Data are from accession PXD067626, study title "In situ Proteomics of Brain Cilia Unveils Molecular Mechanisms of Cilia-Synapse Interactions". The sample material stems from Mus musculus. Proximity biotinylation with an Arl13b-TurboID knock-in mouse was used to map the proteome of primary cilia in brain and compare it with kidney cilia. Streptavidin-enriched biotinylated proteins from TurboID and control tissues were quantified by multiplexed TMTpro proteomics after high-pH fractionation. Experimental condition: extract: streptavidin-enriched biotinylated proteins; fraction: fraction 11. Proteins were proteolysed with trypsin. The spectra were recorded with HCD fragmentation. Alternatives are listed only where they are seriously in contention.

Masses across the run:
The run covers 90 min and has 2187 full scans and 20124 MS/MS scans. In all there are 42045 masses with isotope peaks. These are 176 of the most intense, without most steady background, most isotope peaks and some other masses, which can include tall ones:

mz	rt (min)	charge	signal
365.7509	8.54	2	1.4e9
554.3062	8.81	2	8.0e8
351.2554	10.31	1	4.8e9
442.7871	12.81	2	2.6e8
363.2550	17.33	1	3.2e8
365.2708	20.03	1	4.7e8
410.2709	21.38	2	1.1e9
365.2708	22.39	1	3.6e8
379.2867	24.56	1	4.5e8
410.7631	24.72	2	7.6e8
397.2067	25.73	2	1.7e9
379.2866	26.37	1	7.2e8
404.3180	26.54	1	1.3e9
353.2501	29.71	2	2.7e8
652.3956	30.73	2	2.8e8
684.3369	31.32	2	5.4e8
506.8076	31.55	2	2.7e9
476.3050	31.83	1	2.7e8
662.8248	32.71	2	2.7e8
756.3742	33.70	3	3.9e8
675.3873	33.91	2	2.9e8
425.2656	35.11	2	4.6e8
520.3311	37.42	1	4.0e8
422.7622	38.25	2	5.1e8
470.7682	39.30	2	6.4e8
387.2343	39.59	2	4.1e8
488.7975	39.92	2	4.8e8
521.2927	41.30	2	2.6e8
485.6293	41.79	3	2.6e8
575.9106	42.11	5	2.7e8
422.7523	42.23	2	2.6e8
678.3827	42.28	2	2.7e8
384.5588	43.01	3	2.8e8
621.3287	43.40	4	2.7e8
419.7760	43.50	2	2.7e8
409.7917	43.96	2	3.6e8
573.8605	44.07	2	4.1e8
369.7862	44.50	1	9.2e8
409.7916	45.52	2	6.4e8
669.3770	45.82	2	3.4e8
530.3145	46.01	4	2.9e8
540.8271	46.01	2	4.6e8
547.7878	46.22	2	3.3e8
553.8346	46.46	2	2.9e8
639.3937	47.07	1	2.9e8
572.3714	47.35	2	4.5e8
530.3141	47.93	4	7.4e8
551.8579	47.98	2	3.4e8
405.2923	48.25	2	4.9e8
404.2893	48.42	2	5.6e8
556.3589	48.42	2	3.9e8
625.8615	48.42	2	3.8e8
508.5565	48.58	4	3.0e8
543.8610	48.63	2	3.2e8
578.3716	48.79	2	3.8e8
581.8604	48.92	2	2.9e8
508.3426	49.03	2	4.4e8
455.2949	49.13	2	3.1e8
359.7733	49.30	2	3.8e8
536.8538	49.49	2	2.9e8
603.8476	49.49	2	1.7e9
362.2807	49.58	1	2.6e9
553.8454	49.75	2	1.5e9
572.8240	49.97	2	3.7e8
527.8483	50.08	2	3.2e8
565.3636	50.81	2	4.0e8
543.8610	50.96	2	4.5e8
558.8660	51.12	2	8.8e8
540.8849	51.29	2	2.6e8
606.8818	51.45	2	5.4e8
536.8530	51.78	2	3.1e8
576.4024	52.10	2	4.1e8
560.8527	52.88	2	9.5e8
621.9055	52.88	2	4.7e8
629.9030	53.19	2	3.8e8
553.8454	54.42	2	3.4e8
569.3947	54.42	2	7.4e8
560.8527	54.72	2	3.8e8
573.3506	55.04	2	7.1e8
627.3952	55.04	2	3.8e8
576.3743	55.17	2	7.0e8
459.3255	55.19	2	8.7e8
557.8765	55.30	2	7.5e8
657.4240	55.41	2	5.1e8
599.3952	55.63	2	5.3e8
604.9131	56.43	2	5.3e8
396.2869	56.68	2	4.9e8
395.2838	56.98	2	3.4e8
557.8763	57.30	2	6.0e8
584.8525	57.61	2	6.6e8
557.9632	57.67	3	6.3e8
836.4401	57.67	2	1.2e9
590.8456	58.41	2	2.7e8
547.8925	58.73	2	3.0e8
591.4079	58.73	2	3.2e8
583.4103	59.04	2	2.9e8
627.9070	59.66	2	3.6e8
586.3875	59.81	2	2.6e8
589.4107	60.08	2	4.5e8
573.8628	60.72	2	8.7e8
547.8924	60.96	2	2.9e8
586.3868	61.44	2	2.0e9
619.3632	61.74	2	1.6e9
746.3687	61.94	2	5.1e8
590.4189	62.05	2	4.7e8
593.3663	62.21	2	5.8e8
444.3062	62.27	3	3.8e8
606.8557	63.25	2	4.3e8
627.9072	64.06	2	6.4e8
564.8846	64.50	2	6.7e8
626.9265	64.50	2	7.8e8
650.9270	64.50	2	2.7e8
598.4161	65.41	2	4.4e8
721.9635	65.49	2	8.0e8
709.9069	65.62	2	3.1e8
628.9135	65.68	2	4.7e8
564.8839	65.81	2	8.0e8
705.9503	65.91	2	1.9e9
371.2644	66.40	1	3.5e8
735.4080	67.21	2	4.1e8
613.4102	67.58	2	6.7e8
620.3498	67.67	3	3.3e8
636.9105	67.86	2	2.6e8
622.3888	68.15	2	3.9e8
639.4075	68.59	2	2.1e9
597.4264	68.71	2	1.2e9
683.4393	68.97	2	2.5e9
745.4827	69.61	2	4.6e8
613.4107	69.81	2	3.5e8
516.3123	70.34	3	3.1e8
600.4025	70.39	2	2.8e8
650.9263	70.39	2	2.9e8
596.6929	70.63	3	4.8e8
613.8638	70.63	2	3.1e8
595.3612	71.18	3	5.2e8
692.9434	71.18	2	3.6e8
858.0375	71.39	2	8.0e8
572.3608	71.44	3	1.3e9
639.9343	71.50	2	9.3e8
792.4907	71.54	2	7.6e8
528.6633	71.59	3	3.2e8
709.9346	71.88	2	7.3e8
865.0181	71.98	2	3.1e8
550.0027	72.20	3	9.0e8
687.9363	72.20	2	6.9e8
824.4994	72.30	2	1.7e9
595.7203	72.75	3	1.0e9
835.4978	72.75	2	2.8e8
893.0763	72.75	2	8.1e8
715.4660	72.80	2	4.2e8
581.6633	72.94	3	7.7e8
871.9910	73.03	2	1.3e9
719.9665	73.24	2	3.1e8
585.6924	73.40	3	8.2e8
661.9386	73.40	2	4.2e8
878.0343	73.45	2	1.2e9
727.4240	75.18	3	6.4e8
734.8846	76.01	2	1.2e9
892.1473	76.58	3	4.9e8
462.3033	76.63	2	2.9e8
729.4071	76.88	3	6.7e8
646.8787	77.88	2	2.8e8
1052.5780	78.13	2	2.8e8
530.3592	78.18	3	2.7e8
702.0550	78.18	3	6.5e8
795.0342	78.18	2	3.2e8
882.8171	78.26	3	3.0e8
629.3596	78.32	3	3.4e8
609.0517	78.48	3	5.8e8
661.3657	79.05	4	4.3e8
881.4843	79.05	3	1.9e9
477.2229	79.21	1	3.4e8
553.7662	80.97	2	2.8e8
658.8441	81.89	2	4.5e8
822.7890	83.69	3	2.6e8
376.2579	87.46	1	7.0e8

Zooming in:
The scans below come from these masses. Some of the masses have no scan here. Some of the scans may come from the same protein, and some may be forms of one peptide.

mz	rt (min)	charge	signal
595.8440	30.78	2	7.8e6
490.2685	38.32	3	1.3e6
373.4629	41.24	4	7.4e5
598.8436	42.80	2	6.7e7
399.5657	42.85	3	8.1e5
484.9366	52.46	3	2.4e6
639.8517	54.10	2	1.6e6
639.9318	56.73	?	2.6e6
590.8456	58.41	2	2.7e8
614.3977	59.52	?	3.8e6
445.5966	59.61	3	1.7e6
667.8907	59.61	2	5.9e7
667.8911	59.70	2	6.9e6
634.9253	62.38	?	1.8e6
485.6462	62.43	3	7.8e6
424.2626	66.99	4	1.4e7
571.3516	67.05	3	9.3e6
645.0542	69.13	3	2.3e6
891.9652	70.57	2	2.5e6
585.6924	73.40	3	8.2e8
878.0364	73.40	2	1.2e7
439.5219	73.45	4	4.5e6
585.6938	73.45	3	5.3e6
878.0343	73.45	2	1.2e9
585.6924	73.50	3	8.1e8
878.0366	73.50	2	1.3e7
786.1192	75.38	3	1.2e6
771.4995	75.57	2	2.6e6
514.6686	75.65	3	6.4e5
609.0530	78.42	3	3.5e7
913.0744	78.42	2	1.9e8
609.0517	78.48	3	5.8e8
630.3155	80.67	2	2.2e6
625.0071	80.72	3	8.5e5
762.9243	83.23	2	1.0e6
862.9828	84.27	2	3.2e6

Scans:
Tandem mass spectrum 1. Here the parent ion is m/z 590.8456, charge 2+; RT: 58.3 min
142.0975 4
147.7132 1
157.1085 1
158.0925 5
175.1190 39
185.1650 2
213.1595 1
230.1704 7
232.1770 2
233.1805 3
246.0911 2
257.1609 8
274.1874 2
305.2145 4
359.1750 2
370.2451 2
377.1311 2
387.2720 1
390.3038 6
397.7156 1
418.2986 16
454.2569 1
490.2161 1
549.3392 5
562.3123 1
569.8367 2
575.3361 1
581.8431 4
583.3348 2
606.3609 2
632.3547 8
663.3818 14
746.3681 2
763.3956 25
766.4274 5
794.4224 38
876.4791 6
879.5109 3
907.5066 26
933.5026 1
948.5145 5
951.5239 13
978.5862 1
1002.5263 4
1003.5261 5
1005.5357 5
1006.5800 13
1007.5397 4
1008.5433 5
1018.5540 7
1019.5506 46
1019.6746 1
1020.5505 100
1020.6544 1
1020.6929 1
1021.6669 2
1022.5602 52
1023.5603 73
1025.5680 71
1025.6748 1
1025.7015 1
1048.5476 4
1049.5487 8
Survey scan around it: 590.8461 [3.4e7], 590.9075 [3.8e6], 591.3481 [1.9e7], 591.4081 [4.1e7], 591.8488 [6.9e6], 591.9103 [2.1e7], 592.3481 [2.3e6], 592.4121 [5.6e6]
Top candidate: [TMTpro]-IMGGMIVR (99%)
Protein: ATP synthase peripheral stalk subunit OSCP, mitochondrial (Atp5po, Q9DB20)
Peak identities: 157.1085 = y1-H2O, 158.0925 = y1-NH3, 175.1190 = y1, 246.0911 = int(MGG), 257.1609 = y2-NH3, 274.1874 = y2, 305.2145 = tag ion, 359.1750 = int(GGMI), 370.2451 = y3-NH3, 377.1311 = int(MGGM), 387.2720 = y3, 390.3038 = a1, 418.2986 = b1, 549.3392 = b2, 575.3361 = y5, 581.8431 = precursor-H2O++, 606.3609 = b3, 632.3547 = y6, 663.3818 = b4, 746.3681 = y7-NH3, 763.3956 = y7, 766.4274 = a5, 794.4224 = b5, 879.5109 = a6, 907.5066 = b6, 978.5862 = a7, 1006.5800 = b7

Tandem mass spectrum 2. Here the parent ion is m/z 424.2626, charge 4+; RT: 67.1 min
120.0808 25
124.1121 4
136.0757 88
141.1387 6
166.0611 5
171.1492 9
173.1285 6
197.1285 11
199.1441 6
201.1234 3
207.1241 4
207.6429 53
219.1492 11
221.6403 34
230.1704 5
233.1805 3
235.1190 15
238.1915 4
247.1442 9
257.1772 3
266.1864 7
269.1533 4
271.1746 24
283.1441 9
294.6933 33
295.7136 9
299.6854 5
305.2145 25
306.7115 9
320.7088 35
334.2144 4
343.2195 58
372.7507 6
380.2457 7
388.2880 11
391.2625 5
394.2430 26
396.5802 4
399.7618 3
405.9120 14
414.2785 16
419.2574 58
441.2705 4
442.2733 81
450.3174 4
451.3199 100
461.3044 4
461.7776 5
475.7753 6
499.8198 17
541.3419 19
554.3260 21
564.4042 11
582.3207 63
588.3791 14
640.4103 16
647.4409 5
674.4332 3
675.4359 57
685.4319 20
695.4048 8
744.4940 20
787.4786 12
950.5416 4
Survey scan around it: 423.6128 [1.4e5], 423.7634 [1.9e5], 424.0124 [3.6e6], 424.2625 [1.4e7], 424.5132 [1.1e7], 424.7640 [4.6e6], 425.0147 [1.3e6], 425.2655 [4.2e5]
Top candidate: [TMTpro]-HVVFYPT[Dehydrated]LK[TMTpro] (90%)
Protein: Chitinase domain-containing protein 1 (Chid1, Q922Q9)
Peak identities: 120.0808 = immonium F, 136.0757 = immonium Y, 171.1492 = int(VV-CO), 197.1285 = int(T[Dehydrated]L), 199.1441 = int(VV), 219.1492 = int(VF-CO), 221.6403 = b1++, 247.1442 = int(VF), 271.1746 = b2++, 305.2145 = tag ion, 320.7088 = b3++, 372.7507 = y4++, 394.2430 = b4++, 414.2785 = a1, 442.2733 = b1, 451.3199 = y1, 475.7753 = b5++, 541.3419 = b2, 564.4042 = y2, 640.4103 = b3, 647.4409 = y3, 744.4940 = y4, 787.4786 = b4, 950.5416 = b5

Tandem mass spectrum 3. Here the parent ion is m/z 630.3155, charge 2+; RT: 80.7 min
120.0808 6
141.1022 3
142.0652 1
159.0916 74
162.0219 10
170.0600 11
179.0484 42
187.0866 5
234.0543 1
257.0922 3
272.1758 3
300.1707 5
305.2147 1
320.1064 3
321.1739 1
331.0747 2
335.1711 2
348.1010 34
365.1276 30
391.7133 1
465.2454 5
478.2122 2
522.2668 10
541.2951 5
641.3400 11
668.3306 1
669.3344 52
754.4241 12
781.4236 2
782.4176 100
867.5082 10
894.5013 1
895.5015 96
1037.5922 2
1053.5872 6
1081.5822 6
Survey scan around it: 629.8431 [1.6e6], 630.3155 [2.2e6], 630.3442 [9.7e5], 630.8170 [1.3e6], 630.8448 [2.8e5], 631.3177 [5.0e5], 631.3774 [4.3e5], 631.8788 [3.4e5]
Top candidate: [TMTpro]-C[Carbamidomethyl]GFLLWC[Carbamidomethyl] (99%)
Protein: Receptor expression-enhancing protein (Reep5, G3X8R0)
Peak identities: 120.0808 = immonium F, 159.0916 = immonium W, 179.0484 = y1, 272.1758 = int(LW-CO), 300.1707 = int(LW), 305.2147 = tag ion, 365.1276 = y2, 465.2454 = b1, 478.2122 = y3, 522.2668 = b2, 641.3400 = a3, 669.3344 = b3, 754.4241 = a4, 782.4176 = b4, 867.5082 = a5, 895.5015 = b5, 1053.5872 = a6, 1081.5822 = b6

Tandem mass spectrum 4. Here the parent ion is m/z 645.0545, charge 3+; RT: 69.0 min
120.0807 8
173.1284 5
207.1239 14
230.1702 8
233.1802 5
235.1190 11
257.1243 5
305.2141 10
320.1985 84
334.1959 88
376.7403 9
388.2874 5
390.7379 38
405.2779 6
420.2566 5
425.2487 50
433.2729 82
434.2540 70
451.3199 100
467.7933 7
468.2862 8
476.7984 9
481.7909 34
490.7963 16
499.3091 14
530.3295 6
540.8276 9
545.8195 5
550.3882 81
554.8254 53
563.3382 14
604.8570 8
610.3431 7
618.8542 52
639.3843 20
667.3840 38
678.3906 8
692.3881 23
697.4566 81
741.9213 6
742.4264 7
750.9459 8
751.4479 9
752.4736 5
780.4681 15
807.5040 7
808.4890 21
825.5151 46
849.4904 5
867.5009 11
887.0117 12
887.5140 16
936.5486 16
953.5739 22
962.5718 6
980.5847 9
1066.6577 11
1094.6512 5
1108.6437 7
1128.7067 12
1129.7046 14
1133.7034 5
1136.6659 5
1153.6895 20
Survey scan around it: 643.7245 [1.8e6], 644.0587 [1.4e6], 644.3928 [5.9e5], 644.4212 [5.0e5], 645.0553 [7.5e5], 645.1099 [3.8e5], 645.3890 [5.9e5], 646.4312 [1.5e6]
Top candidate: [TMTpro]-QPHLSLQQFVK[TMTpro] (99%)
Protein: unspecific monooxygenase (Cyp2j9, Q9CRQ9)
Peak identities: 120.0807 = immonium F, 207.1239 = int(PH-CO), 235.1190 = int(PH), 257.1243 = int(QQ), 305.2141 = tag ion, 334.1959 = b3++, 390.7379 = b4++, 405.2779 = a1, 425.2487 = b5-H2O++, 433.2729 = b1, 434.2540 = b5++, 451.3199 = y1, 481.7909 = b6-H2O++, 490.7963 = b6++, 530.3295 = b2, 545.8195 = b7-H2O++, 550.3882 = y2, 554.8254 = b7++, 610.3431 = b8-NH3++, 618.8542 = b8++, 639.3843 = precursor-NH3+++, 667.3840 = b3, 692.3881 = b9++, 697.4566 = y3, 741.9213 = b10++, 742.4264 = y10-NH3++, 750.9459 = y10++, 751.4479 = y10++ 13C, 752.4736 = a4, 780.4681 = b4, 807.5040 = y4-H2O, 808.4890 = y4-NH3, 825.5151 = y4, 849.4904 = b5-H2O, 867.5009 = b5, 936.5486 = y5-NH3, 953.5739 = y5, 962.5718 = b6-H2O, 980.5847 = b6, 1066.6577 = y6, 1108.6437 = b7, 1136.6659 = y7-NH3, 1153.6895 = y7

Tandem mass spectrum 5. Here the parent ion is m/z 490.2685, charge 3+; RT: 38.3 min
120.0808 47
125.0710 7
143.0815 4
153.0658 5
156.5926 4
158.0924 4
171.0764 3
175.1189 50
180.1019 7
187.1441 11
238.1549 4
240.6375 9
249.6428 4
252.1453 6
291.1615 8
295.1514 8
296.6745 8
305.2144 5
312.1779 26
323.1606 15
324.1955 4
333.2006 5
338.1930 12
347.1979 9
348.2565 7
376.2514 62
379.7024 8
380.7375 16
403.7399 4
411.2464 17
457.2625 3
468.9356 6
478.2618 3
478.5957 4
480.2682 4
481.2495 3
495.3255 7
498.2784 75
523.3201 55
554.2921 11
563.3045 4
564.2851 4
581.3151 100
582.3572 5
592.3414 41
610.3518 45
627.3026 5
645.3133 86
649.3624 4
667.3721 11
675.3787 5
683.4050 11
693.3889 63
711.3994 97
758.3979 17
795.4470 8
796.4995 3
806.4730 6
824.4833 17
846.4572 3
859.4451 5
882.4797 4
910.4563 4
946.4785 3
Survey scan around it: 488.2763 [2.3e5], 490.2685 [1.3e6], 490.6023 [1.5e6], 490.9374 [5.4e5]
Top candidate: [TMTpro]-AFSTIM[Oxidation]SVHR (99%)
Protein: ATP synthase peripheral stalk subunit OSCP, mitochondrial (Atp5po, Q9DB20)
Peak identities: 120.0808 = immonium F, 156.5926 = y2++, 158.0924 = y1-NH3, 175.1189 = y1, 240.6375 = y4-H2O++, 249.6428 = y4++, 291.1615 = y5-CH4SO++, 295.1514 = y2-NH3, 305.2144 = tag ion, 312.1779 = y2, 323.1606 = y5++, 348.2565 = a1, 376.2514 = b1, 379.7024 = y6++, 411.2464 = y3, 468.9356 = precursor-CH4SO+++, 480.2682 = y4-H2O, 481.2495 = y4-NH3, 495.3255 = a2, 498.2784 = y4, 523.3201 = b2, 581.3151 = y5-CH4SO, 582.3572 = a3, 592.3414 = b3-H2O, 610.3518 = b3, 627.3026 = y5-H2O, 645.3133 = y5, 683.4050 = a4, 693.3889 = b4-H2O, 711.3994 = b4, 758.3979 = y6, 795.4470 = y7-CH4SO, 806.4730 = b5-H2O, 824.4833 = b5, 859.4451 = y7, 882.4797 = y8-CH4SO, 946.4785 = y8

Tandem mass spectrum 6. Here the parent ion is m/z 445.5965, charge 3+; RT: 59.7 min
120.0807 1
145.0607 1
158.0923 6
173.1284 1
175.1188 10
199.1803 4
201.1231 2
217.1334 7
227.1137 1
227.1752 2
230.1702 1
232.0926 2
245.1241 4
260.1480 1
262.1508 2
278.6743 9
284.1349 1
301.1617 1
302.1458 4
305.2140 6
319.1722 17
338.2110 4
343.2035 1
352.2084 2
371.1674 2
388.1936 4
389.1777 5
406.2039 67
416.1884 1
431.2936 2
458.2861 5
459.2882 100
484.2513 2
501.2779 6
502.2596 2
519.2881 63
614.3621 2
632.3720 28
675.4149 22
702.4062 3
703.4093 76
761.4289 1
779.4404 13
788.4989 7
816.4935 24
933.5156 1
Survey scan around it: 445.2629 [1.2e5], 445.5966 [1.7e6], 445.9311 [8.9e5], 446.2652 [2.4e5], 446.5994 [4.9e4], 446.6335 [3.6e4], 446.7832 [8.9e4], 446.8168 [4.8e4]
Top candidate: [TMTpro]-PGPFLLSGSR (99%)
Protein: Platelet-activating factor acetylhydrolase IB subunit beta (Pafah1b1, P63005)
Peak identities: 120.0807 = immonium F, 145.0607 = int(SG), 158.0923 = y1-NH3, 173.1284 = int(LS-CO), 175.1188 = y1, 199.1803 = int(LL-CO), 201.1231 = int(LS), 227.1752 = int(LL), 232.0926 = int(SGS), 245.1241 = y2-NH3, 260.1480 = y5++, 262.1508 = y2, 301.1617 = y3-H2O, 302.1458 = y3-NH3, 305.2140 = tag ion, 319.1722 = y3, 388.1936 = y4-H2O, 389.1777 = y4-NH3, 406.2039 = y4, 431.2936 = a2, 459.2882 = b2, 501.2779 = y5-H2O, 502.2596 = y5-NH3, 519.2881 = y5, 614.3621 = y6-H2O, 632.3720 = y6, 675.4149 = a4, 703.4093 = b4, 761.4289 = y7-H2O, 779.4404 = y7, 788.4989 = a5, 816.4935 = b5, 933.5156 = y9

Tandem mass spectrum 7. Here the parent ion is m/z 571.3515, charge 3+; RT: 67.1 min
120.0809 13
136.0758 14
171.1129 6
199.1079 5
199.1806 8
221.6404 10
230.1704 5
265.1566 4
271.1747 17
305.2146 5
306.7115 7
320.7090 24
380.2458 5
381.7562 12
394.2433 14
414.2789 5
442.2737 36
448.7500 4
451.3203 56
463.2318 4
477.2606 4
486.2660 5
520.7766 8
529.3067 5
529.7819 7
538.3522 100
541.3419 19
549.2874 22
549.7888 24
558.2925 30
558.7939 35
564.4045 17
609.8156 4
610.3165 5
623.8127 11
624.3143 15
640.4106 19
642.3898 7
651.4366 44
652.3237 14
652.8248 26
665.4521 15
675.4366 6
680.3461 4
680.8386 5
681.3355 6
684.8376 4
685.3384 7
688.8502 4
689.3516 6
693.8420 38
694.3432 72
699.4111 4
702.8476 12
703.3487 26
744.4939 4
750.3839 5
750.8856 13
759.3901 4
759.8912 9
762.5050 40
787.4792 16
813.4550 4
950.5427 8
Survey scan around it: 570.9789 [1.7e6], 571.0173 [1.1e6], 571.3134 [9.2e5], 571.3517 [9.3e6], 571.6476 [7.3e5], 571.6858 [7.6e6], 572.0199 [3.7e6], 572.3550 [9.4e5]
Compared with scan 2, this peptide measures about 18.01 Da heavier. The peaks in common include scan 2's b2++, b3, b3++, b4, b4++, b5, y1 and y2. Shifted by that mass, divided by the ion's charge: that scan's y3 to 665.4521, y4 to 762.5050, y4++ to 381.7562.
Top candidate: [TMTpro]-HVVFYPTLK[TMTpro] (99%)
Protein: Chitinase domain-containing protein 1 (Chid1, Q922Q9)
Peak identities: 120.0809 = immonium F, 136.0758 = immonium Y, 221.6404 = b1++, 271.1747 = b2++, 305.2146 = tag ion, 320.7090 = b3++, 381.7562 = y4++, 394.2433 = b4++, 414.2789 = a1, 442.2737 = b1, 451.3203 = y1, 541.3419 = b2, 564.4045 = y2, 640.4106 = b3, 665.4521 = y3, 744.4939 = y4-H2O, 762.5050 = y4, 787.4792 = b4, 950.5427 = b5

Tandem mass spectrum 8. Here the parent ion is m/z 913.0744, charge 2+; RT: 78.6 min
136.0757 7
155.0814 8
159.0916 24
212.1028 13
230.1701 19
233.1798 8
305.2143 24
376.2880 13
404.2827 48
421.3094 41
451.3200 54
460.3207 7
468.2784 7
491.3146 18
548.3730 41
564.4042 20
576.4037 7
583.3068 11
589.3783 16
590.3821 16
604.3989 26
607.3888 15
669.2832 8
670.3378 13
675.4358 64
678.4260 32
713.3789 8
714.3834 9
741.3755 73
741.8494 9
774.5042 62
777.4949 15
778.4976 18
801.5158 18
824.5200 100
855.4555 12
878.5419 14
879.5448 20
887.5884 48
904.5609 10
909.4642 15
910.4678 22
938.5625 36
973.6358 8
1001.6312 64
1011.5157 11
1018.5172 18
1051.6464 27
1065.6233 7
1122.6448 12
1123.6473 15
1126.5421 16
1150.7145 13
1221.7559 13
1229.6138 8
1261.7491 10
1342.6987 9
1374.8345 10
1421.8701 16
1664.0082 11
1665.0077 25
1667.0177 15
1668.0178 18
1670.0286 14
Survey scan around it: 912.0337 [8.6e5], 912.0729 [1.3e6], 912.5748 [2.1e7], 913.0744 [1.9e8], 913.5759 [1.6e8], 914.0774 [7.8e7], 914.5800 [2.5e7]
Top candidate: [TMTpro]-VSLAVLNPYIK[TMTpro] (99%)
Protein: ATP synthase peripheral stalk subunit OSCP, mitochondrial (Atp5po, Q9DB20)
Peak identities: 136.0757 = immonium Y, 212.1028 = int(NP), 305.2143 = tag ion, 376.2880 = a1, 404.2827 = b1, 451.3200 = y1, 491.3146 = b2, 564.4042 = y2, 576.4037 = a3, 604.3989 = b3, 675.4358 = b4, 774.5042 = b5, 824.5200 = y4, 887.5884 = b6, 904.5609 = precursor-NH3++, 938.5625 = y5, 973.6358 = a7, 1001.6312 = b7, 1051.6464 = y6, 1150.7145 = y7, 1221.7559 = y8, 1261.7491 = b9, 1374.8345 = b10, 1421.8701 = y10

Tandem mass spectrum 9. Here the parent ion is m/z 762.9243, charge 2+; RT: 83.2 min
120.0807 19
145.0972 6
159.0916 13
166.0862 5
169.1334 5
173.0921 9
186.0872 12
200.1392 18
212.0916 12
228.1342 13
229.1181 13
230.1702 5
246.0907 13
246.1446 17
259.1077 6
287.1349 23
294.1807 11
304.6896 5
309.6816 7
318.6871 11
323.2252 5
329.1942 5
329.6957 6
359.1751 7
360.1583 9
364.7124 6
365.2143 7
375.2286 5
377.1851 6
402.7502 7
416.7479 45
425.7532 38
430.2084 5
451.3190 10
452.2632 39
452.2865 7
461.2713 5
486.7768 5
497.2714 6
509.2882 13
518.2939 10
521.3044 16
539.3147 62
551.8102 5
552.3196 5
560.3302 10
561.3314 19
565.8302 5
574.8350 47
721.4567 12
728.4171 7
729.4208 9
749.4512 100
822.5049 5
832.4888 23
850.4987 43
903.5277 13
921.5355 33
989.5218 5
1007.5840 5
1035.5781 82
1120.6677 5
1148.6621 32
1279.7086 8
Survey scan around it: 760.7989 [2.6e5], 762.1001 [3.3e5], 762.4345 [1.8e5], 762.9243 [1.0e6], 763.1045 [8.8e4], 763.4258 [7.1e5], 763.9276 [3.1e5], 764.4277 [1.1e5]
Top candidate: [TMTpro]-FSPLTANLMNL (99%)
Protein: ATP synthase peripheral stalk subunit OSCP, mitochondrial (Atp5po, Q9DB20)
Peak identities: 120.0807 = immonium F, 145.0972 = int(TA-CO), 173.0921 = int(TA), 186.0872 = int(AN), 228.1342 = y2-H2O, 229.1181 = y2-NH3, 246.0907 = int(MN), 246.1446 = y2, 287.1349 = int(TAN), 359.1751 = y3-H2O, 360.1583 = y3-NH3, 377.1851 = y3, 430.2084 = int(ANLM), 452.2865 = b1, 497.2714 = int(PLTAN), 521.3044 = b2-H2O, 539.3147 = b2, 721.4567 = a4, 749.4512 = b4, 822.5049 = a5, 832.4888 = b5-H2O, 850.4987 = b5, 903.5277 = b6-H2O, 921.5355 = b6, 1007.5840 = a7, 1035.5781 = b7, 1120.6677 = a8, 1148.6621 = b8, 1279.7086 = b9

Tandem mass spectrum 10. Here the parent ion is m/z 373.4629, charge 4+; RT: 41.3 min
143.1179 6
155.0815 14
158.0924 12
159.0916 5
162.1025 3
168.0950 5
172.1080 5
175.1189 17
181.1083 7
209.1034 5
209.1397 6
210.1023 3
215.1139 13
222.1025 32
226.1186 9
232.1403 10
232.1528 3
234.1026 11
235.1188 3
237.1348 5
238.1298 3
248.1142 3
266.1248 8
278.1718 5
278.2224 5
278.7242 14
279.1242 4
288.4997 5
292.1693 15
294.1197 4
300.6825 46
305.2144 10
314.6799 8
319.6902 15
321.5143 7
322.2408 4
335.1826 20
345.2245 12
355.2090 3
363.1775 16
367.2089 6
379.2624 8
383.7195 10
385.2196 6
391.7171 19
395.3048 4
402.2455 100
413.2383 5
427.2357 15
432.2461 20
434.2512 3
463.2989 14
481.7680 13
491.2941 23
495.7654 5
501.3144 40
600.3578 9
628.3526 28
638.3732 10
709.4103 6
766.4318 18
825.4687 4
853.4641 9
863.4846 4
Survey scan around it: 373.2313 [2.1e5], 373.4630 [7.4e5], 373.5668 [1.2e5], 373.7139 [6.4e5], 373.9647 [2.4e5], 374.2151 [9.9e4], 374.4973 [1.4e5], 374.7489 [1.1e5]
Top candidate: [TMTpro]-WHPGAHVGLGR (99%)
Protein: Large ribosomal subunit protein bL27m (Mrpl27, Q99N92)
Peak identities: 155.0815 = int(PG), 158.0924 = y1-NH3, 159.0916 = immonium W, 175.1189 = y1, 181.1083 = int(AH-CO), 209.1034 = int(AH), 209.1397 = int(HV-CO), 215.1139 = y2-NH3, 226.1186 = int(PGA), 232.1403 = y2, 235.1188 = int(HP), 237.1348 = int(HV), 266.1248 = int(GAH), 288.4997 = y9+++, 305.2144 = tag ion, 314.6799 = b2++, 319.6902 = y6++, 345.2245 = y3, 355.2090 = y7++, 363.1775 = int(HPGA), 383.7195 = y8++, 385.2196 = y4-NH3, 391.7171 = b4++, 402.2455 = y4, 427.2357 = b5++, 432.2461 = y9++, 463.2989 = a1, 491.2941 = b1, 495.7654 = b6++, 501.3144 = y5, 600.3578 = a2, 628.3526 = b2, 638.3732 = y6, 709.4103 = y7, 766.4318 = y8, 825.4687 = a5, 853.4641 = b5, 863.4846 = y9

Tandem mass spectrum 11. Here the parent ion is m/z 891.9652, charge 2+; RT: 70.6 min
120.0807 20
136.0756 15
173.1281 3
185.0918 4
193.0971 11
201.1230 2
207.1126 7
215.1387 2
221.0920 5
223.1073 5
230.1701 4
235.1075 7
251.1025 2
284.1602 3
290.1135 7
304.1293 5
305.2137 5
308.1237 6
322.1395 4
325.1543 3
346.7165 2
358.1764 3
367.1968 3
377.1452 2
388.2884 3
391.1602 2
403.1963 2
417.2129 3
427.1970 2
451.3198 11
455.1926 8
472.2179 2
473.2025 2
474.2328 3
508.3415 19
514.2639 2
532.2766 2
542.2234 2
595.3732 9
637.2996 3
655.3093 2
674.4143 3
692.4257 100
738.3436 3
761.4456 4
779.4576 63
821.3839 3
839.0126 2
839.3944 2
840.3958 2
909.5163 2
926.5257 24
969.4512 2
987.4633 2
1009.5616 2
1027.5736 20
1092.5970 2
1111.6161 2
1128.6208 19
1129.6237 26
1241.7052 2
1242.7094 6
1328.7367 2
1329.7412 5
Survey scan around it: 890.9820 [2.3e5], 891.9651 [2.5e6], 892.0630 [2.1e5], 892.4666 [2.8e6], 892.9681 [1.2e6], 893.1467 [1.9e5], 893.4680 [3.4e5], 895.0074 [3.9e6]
Top candidate: GYSFSLTTFSPSGK[TMTpro] (99%)
Protein: Proteasome subunit alpha type-2 (Psma2, P49722)
Peak identities: 120.0807 = immonium F, 136.0756 = immonium Y, 173.1281 = int(SL-CO), 185.0918 = int(SP), 193.0971 = a2, 201.1230 = int(SL), 207.1126 = int(SF-CO), 215.1387 = int(LT), 221.0920 = b2, 223.1073 = int(YS-CO), 235.1075 = int(SF), 251.1025 = int(YS), 290.1135 = b3-H2O, 304.1293 = int(SFS-H2O), 305.2137 = tag ion, 308.1237 = b3, 322.1395 = int(SFS), 427.1970 = a4, 451.3198 = y1, 455.1926 = b4, 508.3415 = y2, 542.2234 = b5, 595.3732 = y3, 637.2996 = b6-H2O, 655.3093 = b6, 674.4143 = y4-H2O, 692.4257 = y4, 738.3436 = b7-H2O, 761.4456 = y5-H2O, 779.4576 = y5, 839.3944 = b8-H2O, 840.3958 = b8-H2O 13C, 926.5257 = y6, 1009.5616 = y7-H2O, 1027.5736 = y7, 1128.6208 = y8, 1129.6237 = y8 13C, 1241.7052 = y9, 1328.7367 = y10

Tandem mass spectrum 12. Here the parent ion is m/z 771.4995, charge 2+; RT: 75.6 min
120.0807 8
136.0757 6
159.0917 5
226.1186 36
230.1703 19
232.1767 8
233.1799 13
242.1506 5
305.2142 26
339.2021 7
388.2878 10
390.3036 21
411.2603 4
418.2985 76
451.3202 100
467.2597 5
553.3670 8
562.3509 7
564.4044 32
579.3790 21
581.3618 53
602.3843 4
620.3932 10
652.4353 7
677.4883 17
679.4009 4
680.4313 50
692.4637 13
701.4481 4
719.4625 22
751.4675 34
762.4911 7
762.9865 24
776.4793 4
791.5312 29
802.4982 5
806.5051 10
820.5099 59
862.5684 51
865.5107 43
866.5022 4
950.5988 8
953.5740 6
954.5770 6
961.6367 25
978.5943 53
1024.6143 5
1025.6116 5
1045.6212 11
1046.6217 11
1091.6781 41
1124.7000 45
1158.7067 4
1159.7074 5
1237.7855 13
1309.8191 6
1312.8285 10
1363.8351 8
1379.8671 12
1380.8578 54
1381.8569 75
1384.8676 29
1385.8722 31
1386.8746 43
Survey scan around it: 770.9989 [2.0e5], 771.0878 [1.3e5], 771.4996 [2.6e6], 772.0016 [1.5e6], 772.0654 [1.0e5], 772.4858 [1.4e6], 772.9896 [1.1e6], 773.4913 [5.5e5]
Top candidate: [TMTpro]-LYVANLIK[TMTpro] (99%)
Protein: Aldehyde dehydrogenase, mitochondrial (Aldh2, P47738)
Peak identities: 136.0757 = immonium Y, 305.2142 = tag ion, 390.3036 = a1, 418.2985 = b1, 451.3202 = y1, 553.3670 = a2, 564.4044 = y2, 581.3618 = b2, 652.4353 = a3, 677.4883 = y3, 680.4313 = b3, 751.4675 = b4, 762.4911 = precursor-H2O++, 762.9865 = precursor-NH3++, 791.5312 = y4, 862.5684 = y5, 865.5107 = b5, 950.5988 = a6, 961.6367 = y6, 978.5943 = b6, 1091.6781 = b7, 1124.7000 = y7

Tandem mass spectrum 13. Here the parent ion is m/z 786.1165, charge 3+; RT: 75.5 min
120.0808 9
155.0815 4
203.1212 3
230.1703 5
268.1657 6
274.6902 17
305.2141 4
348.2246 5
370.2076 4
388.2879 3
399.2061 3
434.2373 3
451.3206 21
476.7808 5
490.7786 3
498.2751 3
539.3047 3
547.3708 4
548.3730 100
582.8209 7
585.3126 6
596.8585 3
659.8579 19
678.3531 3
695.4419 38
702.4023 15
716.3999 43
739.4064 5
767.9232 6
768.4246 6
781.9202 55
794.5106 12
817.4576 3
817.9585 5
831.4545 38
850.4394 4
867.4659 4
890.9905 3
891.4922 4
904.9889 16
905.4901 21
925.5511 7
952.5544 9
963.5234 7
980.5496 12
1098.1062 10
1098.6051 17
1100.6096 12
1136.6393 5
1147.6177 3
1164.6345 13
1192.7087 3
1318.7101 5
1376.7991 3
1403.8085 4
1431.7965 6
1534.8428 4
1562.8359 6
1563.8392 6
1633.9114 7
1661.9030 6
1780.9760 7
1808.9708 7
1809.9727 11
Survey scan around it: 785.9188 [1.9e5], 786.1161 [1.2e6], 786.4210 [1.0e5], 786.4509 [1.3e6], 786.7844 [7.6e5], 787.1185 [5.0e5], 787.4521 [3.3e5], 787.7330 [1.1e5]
Top candidate: [TMTpro]-YRDQIPSPGLMVFPK[TMTpro] (99%)
Protein: Sodium/potassium-transporting ATPase subunit beta-3 (Atp1b3, P97370)
Peak identities: 120.0808 = immonium F, 155.0815 = int(PG), 268.1657 = int(PGL), 274.6902 = y2++, 305.2141 = tag ion, 348.2246 = y3++, 370.2076 = b3++, 399.2061 = int(PGLM), 434.2373 = b4++, 451.3206 = y1, 490.7786 = b5++, 498.2751 = int(PGLMV), 539.3047 = b6++, 548.3730 = y2, 582.8209 = b7++, 596.8585 = y8++, 659.8579 = b9++, 695.4419 = y3, 716.3999 = b10++, 739.4064 = b3, 781.9202 = b11++, 794.5106 = y4, 831.4545 = b12++, 850.4394 = b4-NH3, 867.4659 = b4, 904.9889 = b13++, 905.4901 = b13++ 13C, 925.5511 = y5, 952.5544 = a5, 963.5234 = b5-NH3, 980.5496 = b5, 1136.6393 = a7, 1147.6177 = b7-NH3, 1164.6345 = b7, 1192.7087 = y8, 1318.7101 = b9, 1376.7991 = y10, 1431.7965 = b10, 1534.8428 = a11, 1562.8359 = b11, 1563.8392 = b11 13C, 1633.9114 = a12, 1661.9030 = b12, 1780.9760 = a13, 1808.9708 = b13, 1809.9727 = b13 13C

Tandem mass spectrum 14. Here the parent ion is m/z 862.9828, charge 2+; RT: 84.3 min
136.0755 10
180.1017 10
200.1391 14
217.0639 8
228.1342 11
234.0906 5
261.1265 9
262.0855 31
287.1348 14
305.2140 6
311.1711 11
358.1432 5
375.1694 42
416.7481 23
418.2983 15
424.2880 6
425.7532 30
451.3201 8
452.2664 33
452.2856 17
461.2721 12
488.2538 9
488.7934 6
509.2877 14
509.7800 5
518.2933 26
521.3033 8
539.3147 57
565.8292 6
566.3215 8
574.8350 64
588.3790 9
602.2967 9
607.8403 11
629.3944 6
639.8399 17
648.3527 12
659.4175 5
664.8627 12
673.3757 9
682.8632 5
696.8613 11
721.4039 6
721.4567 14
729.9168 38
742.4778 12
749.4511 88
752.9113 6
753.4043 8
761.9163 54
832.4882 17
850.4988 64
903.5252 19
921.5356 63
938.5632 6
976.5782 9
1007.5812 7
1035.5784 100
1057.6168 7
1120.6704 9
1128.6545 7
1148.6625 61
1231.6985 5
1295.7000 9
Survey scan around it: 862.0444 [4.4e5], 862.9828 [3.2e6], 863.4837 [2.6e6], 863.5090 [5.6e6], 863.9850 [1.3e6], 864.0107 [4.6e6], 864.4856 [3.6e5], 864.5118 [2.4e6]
Relative to scan 9, this peptide measures about 200.12 Da heavier. Shared peaks include that scan's b1, b2, b4, b5, b6, b7 and b8.
Top candidate: [TMTpro]-FSPLTANLM[Oxidation]NLLA (99%)
Protein: ATP synthase peripheral stalk subunit OSCP, mitochondrial (Atp5po, Q9DB20)
Peak identities: 200.1391 = int(NL-CO), 228.1342 = int(NL), 234.0906 = int(M[Oxidation]N-CO), 261.1265 = int(LM[Oxidation]), 262.0855 = int(M[Oxidation]N), 287.1348 = int(TAN), 305.2140 = tag ion, 375.1694 = int(NLM[Oxidation]), 424.2880 = a1, 452.2856 = b1, 488.2538 = int(LM[Oxidation]NL), 521.3033 = b2-H2O, 539.3147 = b2, 721.4567 = a4, 749.4511 = b4, 832.4882 = b5-H2O, 850.4988 = b5, 903.5252 = b6-H2O, 921.5356 = b6, 1007.5812 = a7, 1035.5784 = b7, 1120.6704 = a8, 1148.6625 = b8, 1231.6985 = b9-CH4SO, 1295.7000 = b9

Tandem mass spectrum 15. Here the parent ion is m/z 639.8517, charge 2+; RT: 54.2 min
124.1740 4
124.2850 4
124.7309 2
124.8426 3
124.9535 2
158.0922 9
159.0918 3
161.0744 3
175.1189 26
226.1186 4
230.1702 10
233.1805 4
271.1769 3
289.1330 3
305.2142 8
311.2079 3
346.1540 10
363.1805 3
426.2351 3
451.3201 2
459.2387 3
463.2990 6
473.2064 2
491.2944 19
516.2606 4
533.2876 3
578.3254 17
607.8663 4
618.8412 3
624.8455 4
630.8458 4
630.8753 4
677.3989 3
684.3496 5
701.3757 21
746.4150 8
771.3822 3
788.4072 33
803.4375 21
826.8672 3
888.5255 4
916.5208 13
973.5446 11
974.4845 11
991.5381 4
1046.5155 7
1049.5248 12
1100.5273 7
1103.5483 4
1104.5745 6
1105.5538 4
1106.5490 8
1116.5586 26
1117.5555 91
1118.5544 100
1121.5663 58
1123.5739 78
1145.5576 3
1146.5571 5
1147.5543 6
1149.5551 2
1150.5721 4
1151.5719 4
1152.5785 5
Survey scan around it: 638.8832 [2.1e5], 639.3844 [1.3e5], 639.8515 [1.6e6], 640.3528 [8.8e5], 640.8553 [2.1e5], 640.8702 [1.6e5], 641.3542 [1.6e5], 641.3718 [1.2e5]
Top candidate: [TMTpro]-WSPAGIGMR (99%)
Protein: Neuropilin-2 (Nrp2, O35375)
Peak identities: 158.0922 = y1-NH3, 159.0918 = immonium W, 175.1189 = y1, 226.1186 = int(PAG), 289.1330 = y2-NH3, 305.2142 = tag ion, 346.1540 = y3-NH3, 363.1805 = y3, 459.2387 = y4-NH3, 463.2990 = a1, 491.2944 = b1, 516.2606 = y5-NH3, 533.2876 = y5, 578.3254 = b2, 630.8458 = precursor-H2O++, 684.3496 = y7-NH3, 701.3757 = y7, 746.4150 = b4, 771.3822 = y8-NH3, 788.4072 = y8, 803.4375 = b5, 888.5255 = a6, 916.5208 = b6, 973.5446 = b7, 1104.5745 = b8

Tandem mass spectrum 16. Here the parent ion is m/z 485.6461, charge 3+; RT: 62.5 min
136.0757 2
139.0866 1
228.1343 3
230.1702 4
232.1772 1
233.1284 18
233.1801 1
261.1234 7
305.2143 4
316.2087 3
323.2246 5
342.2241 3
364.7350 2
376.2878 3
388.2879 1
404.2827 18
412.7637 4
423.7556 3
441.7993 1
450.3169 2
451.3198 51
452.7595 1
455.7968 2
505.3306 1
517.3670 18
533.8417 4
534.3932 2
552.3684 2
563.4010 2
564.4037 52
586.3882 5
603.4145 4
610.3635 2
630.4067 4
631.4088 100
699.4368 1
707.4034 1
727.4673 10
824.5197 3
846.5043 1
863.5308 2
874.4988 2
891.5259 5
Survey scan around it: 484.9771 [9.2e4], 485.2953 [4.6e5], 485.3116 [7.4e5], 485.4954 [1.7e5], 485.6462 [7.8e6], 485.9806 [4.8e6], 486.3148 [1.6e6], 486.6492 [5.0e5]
Compared with scan 8, the neutral mass is about 370.22 Da lighter. Recurring here: that scan's b1, y1, y2 and y4. Shifted by that mass: that scan's b6 to 517.3670 (b2 here), b7 to 631.4088 (b3 here), b9 to 891.5259 (b5 here).
Top candidate: [TMTpro]-VLNPYIK[TMTpro] (99%)
Protein: ATP synthase peripheral stalk subunit OSCP, mitochondrial (Atp5po, Q9DB20)
Peak identities: 136.0757 = immonium Y, 228.1343 = int(LN), 233.1284 = int(PY-CO), 261.1234 = int(PY), 305.2143 = tag ion, 376.2878 = a1, 404.2827 = b1, 412.7637 = y4++, 451.3198 = y1, 517.3670 = b2, 564.4037 = y2, 603.4145 = a3, 631.4088 = b3, 727.4673 = y3, 824.5197 = y4, 863.5308 = a5, 874.4988 = b5-NH3, 891.5259 = b5

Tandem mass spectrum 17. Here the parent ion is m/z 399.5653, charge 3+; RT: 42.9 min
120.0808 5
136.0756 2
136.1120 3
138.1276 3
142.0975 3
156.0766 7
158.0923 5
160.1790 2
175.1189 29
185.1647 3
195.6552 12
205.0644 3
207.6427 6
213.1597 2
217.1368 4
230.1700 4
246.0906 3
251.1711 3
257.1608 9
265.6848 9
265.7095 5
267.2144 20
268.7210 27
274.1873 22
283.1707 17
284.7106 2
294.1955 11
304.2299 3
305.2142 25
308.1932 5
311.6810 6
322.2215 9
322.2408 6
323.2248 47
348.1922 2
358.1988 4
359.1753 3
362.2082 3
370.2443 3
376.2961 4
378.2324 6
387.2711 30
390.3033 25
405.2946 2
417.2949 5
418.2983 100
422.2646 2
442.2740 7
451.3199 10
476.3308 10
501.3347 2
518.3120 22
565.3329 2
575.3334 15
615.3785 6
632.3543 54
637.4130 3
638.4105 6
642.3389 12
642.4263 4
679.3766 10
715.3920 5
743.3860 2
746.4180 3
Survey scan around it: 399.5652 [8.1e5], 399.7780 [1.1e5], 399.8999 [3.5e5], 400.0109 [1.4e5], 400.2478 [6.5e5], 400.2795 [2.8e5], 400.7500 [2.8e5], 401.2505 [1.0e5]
Against scan 1, the neutral mass is about 16.00 Da heavier. Recurring here: scan 1's b1, y1, y2, y3, y5 and y6. Shifted by that mass: that scan's b2 to 565.3329, b4 to 679.3766.
Top candidate: [TMTpro]-IM[Oxidation]GGMIVR (99%)
Protein: ATP synthase peripheral stalk subunit OSCP, mitochondrial (Atp5po, Q9DB20)
Peak identities: 158.0923 = y1-NH3, 175.1189 = y1, 185.1647 = int(IV-CO), 205.0644 = int(M[Oxidation]G), 213.1597 = int(IV), 246.0906 = int(GGM), 257.1608 = y2-NH3, 274.1873 = y2, 305.2142 = tag ion, 359.1753 = int(GGMI), 370.2443 = y3-NH3, 378.2324 = precursor-CH4SO+++, 387.2711 = y3, 390.3033 = a1, 418.2983 = b1, 501.3347 = b2-CH4SO, 518.3120 = y4, 565.3329 = b2, 575.3334 = y5, 615.3785 = b4-CH4SO, 632.3543 = y6, 679.3766 = b4, 715.3920 = y7-CH4SO, 746.4180 = b5-CH4SO

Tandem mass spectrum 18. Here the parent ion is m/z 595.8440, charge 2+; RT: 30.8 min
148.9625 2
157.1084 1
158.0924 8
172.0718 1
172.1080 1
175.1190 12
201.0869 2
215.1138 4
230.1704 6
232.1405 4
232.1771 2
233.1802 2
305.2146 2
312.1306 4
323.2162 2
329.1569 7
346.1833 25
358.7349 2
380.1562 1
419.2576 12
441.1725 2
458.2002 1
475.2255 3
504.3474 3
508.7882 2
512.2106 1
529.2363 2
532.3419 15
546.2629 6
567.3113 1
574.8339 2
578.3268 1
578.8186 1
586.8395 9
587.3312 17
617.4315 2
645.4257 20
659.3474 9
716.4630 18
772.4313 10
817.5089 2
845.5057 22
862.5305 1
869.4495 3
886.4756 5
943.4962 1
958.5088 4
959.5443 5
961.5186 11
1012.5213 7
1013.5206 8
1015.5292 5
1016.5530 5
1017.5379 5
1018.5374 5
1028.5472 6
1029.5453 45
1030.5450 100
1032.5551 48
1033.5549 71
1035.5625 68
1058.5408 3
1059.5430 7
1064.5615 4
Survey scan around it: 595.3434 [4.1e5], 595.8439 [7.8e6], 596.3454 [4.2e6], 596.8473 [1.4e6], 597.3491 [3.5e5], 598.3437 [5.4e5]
Top candidate: [TMTpro]-NLLAENGR (99%)
Protein: ATP synthase peripheral stalk subunit OSCP, mitochondrial (Atp5po, Q9DB20)
Peak identities: 157.1084 = y1-H2O, 158.0924 = y1-NH3, 175.1190 = y1, 215.1138 = y2-NH3, 232.1405 = y2, 305.2146 = tag ion, 329.1569 = y3-NH3, 346.1833 = y3, 419.2576 = b1, 458.2002 = y4-NH3, 475.2255 = y4, 504.3474 = a2, 529.2363 = y5-NH3, 532.3419 = b2, 546.2629 = y5, 586.8395 = precursor-H2O++, 587.3312 = precursor-NH3++, 617.4315 = a3, 645.4257 = b3, 659.3474 = y6, 716.4630 = b4, 772.4313 = y7, 817.5089 = a5, 845.5057 = b5, 959.5443 = b6

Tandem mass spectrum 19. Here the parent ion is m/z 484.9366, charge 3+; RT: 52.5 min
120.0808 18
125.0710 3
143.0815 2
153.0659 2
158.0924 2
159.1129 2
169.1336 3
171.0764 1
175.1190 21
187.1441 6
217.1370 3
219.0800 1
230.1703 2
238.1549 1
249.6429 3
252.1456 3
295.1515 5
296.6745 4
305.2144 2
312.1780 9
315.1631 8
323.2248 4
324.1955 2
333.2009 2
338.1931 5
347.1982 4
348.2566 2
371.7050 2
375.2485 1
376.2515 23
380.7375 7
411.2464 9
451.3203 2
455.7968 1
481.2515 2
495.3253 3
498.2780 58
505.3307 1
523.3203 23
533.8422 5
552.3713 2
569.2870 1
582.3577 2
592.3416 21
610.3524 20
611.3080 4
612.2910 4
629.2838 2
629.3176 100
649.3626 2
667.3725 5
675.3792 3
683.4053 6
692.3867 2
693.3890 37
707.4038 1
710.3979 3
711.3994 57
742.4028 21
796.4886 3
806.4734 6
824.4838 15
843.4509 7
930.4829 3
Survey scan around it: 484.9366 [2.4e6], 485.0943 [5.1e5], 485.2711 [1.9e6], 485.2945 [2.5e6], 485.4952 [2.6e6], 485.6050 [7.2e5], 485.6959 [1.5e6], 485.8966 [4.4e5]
Relative to scan 5, the neutral mass is about 16.00 Da lighter. Shared peaks include scan 5's b3, b4, b5, y1, y2, y3, y4 and y4++. Moved by the same mass, divided by the ion's charge: scan 5's y5 to 629.3176, y5++ to 315.1631, y6 to 742.4028, y6++ to 371.7050, y7 to 843.4509.
Top candidate: [TMTpro]-AFSTIMSVHR (99%)
Protein: ATP synthase peripheral stalk subunit OSCP, mitochondrial (Atp5po, Q9DB20)
Peak identities: 120.0808 = immonium F, 158.0924 = y1-NH3, 175.1190 = y1, 219.0800 = int(MS), 249.6429 = y4++, 295.1515 = y2-NH3, 305.2144 = tag ion, 312.1780 = y2, 315.1631 = y5++, 348.2566 = a1, 371.7050 = y6++, 376.2515 = b1, 411.2464 = y3, 481.2515 = y4-NH3, 495.3253 = a2, 498.2780 = y4, 523.3203 = b2, 582.3577 = a3, 592.3416 = b3-H2O, 610.3524 = b3, 611.3080 = y5-H2O, 612.2910 = y5-NH3, 629.3176 = y5, 683.4053 = a4, 693.3890 = b4-H2O, 711.3994 = b4, 742.4028 = y6, 796.4886 = a5, 806.4734 = b5-H2O, 824.4838 = b5, 843.4509 = y7, 930.4829 = y8

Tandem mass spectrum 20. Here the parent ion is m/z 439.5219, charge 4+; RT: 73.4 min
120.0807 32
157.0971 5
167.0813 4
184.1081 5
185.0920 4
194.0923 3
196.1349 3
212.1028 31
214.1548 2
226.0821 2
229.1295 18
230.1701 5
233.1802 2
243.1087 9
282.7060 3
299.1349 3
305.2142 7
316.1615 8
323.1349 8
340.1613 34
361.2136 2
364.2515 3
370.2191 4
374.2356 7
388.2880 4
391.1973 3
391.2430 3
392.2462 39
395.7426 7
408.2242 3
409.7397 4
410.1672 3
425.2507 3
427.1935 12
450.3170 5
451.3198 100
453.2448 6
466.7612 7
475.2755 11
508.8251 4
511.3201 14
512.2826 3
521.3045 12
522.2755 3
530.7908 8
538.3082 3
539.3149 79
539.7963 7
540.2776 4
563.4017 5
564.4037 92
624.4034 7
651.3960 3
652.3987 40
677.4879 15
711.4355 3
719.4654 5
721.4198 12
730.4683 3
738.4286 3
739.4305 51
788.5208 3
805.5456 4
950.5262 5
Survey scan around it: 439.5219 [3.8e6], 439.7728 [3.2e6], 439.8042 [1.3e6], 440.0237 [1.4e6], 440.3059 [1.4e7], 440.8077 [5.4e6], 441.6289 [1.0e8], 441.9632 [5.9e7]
Top candidate: [TMTpro]-SFLSPNQILK[TMTpro] (99%)
Protein: ATP synthase peripheral stalk subunit OSCP, mitochondrial (Atp5po, Q9DB20)
Peak identities: 120.0807 = immonium F, 157.0971 = int(SP-CO), 167.0813 = int(SP-H2O), 184.1081 = int(PN-CO), 185.0920 = int(SP), 212.1028 = int(PN), 243.1087 = int(NQ), 282.7060 = y2++, 299.1349 = int(SPN), 305.2142 = tag ion, 340.1613 = int(PNQ), 364.2515 = a1, 392.2462 = b1, 427.1935 = int(SPNQ), 451.3198 = y1, 453.2448 = int(PNQI), 508.8251 = y6++, 511.3201 = a2, 521.3045 = b2-H2O, 539.3149 = b2, 564.4037 = y2, 624.4034 = a3, 652.3987 = b3, 677.4879 = y3, 711.4355 = a4, 721.4198 = b4-H2O, 739.4305 = b4, 788.5208 = y4-NH3, 805.5456 = y4, 950.5262 = b6

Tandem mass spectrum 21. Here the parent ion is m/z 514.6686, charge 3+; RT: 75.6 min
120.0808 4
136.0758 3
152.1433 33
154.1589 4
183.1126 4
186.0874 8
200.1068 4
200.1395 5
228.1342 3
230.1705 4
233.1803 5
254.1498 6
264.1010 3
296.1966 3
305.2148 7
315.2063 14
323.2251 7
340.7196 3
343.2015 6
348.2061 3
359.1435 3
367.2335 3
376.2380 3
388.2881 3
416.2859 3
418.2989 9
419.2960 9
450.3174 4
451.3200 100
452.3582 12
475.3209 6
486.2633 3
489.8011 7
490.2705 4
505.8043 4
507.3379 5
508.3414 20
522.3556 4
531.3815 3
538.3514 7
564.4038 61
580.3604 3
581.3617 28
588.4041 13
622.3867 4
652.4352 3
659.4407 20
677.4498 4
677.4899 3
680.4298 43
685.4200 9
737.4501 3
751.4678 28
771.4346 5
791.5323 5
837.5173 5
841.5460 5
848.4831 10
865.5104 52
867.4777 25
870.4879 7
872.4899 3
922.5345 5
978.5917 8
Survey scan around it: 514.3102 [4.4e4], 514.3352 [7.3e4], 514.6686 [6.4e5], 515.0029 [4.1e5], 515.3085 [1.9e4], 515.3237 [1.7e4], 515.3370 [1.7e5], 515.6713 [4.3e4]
Same neutral mass as scan 12, in a different charge state and at about the same time. Recurring here: scan 12's b3, b4, b5, b6, y1, y2, y3 and y4.
Top candidate: [TMTpro]-LYVANLIK[TMTpro] (99%)
Protein: Aldehyde dehydrogenase, mitochondrial (Aldh2, P47738)
Peak identities: 136.0758 = immonium Y, 186.0874 = int(AN), 200.1395 = int(NL-CO), 228.1342 = int(NL), 305.2148 = tag ion, 418.2989 = b1, 451.3200 = y1, 564.4038 = y2, 581.3617 = b2, 652.4352 = a3, 677.4899 = y3, 680.4298 = b3, 751.4678 = b4, 791.5323 = y4, 837.5173 = a5, 848.4831 = b5-NH3, 865.5104 = b5, 978.5917 = b6

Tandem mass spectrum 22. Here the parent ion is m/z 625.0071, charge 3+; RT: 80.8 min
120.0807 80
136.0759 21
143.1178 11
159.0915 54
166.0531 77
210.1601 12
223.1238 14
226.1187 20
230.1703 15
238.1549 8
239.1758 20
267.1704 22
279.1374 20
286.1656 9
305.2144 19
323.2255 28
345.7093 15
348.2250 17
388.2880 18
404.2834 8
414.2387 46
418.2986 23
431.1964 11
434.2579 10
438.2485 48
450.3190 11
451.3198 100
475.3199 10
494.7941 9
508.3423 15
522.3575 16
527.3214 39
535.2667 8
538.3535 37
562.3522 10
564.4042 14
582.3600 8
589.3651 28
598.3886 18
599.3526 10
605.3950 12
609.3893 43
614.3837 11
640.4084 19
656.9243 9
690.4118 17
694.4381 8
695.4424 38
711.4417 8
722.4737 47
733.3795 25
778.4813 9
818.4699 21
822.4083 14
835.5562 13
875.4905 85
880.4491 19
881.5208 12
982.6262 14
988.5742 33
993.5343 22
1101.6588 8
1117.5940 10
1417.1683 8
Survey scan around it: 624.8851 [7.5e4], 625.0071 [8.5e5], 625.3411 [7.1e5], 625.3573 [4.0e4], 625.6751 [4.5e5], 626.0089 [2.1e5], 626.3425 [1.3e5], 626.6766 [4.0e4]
Top candidate: [TMTpro]-LGNTQGIISAFSTIM[Oxidation] (99%)
Protein: ATP synthase peripheral stalk subunit OSCP, mitochondrial (Atp5po, Q9DB20)
Peak identities: 120.0807 = immonium F, 166.0531 = y1, 279.1374 = y2, 305.2144 = tag ion, 418.2986 = b1, 475.3199 = b2, 589.3651 = b3, 690.4118 = b4, 818.4699 = b5, 875.4905 = b6, 988.5742 = b7, 1101.6588 = b8

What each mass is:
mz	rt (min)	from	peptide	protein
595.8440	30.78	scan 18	[TMTpro]-NLLAENGR	Atp5po
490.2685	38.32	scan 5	[TMTpro]-AFSTIM[Oxidation]SVHR	Atp5po
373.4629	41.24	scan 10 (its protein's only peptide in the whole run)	[TMTpro]-WHPGAHVGLGR	Mrpl27 (rests on one peptide)
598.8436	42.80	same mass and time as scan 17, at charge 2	[TMTpro]-IM[Oxidation]GGMIVR	Atp5po
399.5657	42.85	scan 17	[TMTpro]-IM[Oxidation]GGMIVR	Atp5po
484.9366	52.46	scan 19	[TMTpro]-AFSTIMSVHR	Atp5po
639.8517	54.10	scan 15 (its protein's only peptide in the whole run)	[TMTpro]-WSPAGIGMR	Nrp2 (rests on one peptide)
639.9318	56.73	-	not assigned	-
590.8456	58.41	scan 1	[TMTpro]-IMGGMIVR	Atp5po
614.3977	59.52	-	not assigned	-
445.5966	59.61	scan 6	[TMTpro]-PGPFLLSGSR	Pafah1b1
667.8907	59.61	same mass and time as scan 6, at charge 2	[TMTpro]-PGPFLLSGSR	Pafah1b1
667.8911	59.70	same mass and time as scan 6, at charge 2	[TMTpro]-PGPFLLSGSR	Pafah1b1
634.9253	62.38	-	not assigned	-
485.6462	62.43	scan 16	[TMTpro]-VLNPYIK[TMTpro]	Atp5po
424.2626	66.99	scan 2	[TMTpro]-HVVFYPT[Dehydrated]LK[TMTpro]	Chid1
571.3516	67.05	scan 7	[TMTpro]-HVVFYPTLK[TMTpro]	Chid1
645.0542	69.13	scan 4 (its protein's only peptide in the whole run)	[TMTpro]-QPHLSLQQFVK[TMTpro]	Cyp2j9 (rests on one peptide)
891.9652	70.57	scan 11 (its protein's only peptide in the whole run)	GYSFSLTTFSPSGK[TMTpro]	Psma2 (rests on one peptide)
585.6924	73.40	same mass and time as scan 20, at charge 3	[TMTpro]-SFLSPNQILK[TMTpro]	Atp5po
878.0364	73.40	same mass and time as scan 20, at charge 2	[TMTpro]-SFLSPNQILK[TMTpro]	Atp5po
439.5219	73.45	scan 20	[TMTpro]-SFLSPNQILK[TMTpro]	Atp5po
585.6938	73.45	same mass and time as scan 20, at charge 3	[TMTpro]-SFLSPNQILK[TMTpro]	Atp5po
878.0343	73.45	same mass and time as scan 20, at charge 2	[TMTpro]-SFLSPNQILK[TMTpro]	Atp5po
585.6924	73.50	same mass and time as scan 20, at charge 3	[TMTpro]-SFLSPNQILK[TMTpro]	Atp5po
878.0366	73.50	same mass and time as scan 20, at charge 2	[TMTpro]-SFLSPNQILK[TMTpro]	Atp5po
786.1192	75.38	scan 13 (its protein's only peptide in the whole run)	[TMTpro]-YRDQIPSPGLMVFPK[TMTpro]	Atp1b3 (rests on one peptide)
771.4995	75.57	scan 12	[TMTpro]-LYVANLIK[TMTpro]	Aldh2
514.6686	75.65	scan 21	[TMTpro]-LYVANLIK[TMTpro]	Aldh2
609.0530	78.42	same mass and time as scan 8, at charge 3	[TMTpro]-VSLAVLNPYIK[TMTpro]	Atp5po
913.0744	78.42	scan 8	[TMTpro]-VSLAVLNPYIK[TMTpro]	Atp5po
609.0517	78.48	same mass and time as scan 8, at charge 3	[TMTpro]-VSLAVLNPYIK[TMTpro]	Atp5po
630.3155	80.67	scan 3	[TMTpro]-C[Carbamidomethyl]GFLLWC[Carbamidomethyl]	Reep5
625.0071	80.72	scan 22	[TMTpro]-LGNTQGIISAFSTIM[Oxidation]	Atp5po
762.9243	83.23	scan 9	[TMTpro]-FSPLTANLMNL	Atp5po
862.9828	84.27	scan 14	[TMTpro]-FSPLTANLM[Oxidation]NLLA	Atp5po

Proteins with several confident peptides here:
- Scans 1, 5, 8, 9, 14, 16, 17, 18, 19, 20 and 22: 9 peptides of ATP synthase peripheral stalk subunit OSCP, mitochondrial (Atp5po, Q9DB20). These scans cover residues 74-84, 101-136, 163-172 and 181-188 of its 213 residues.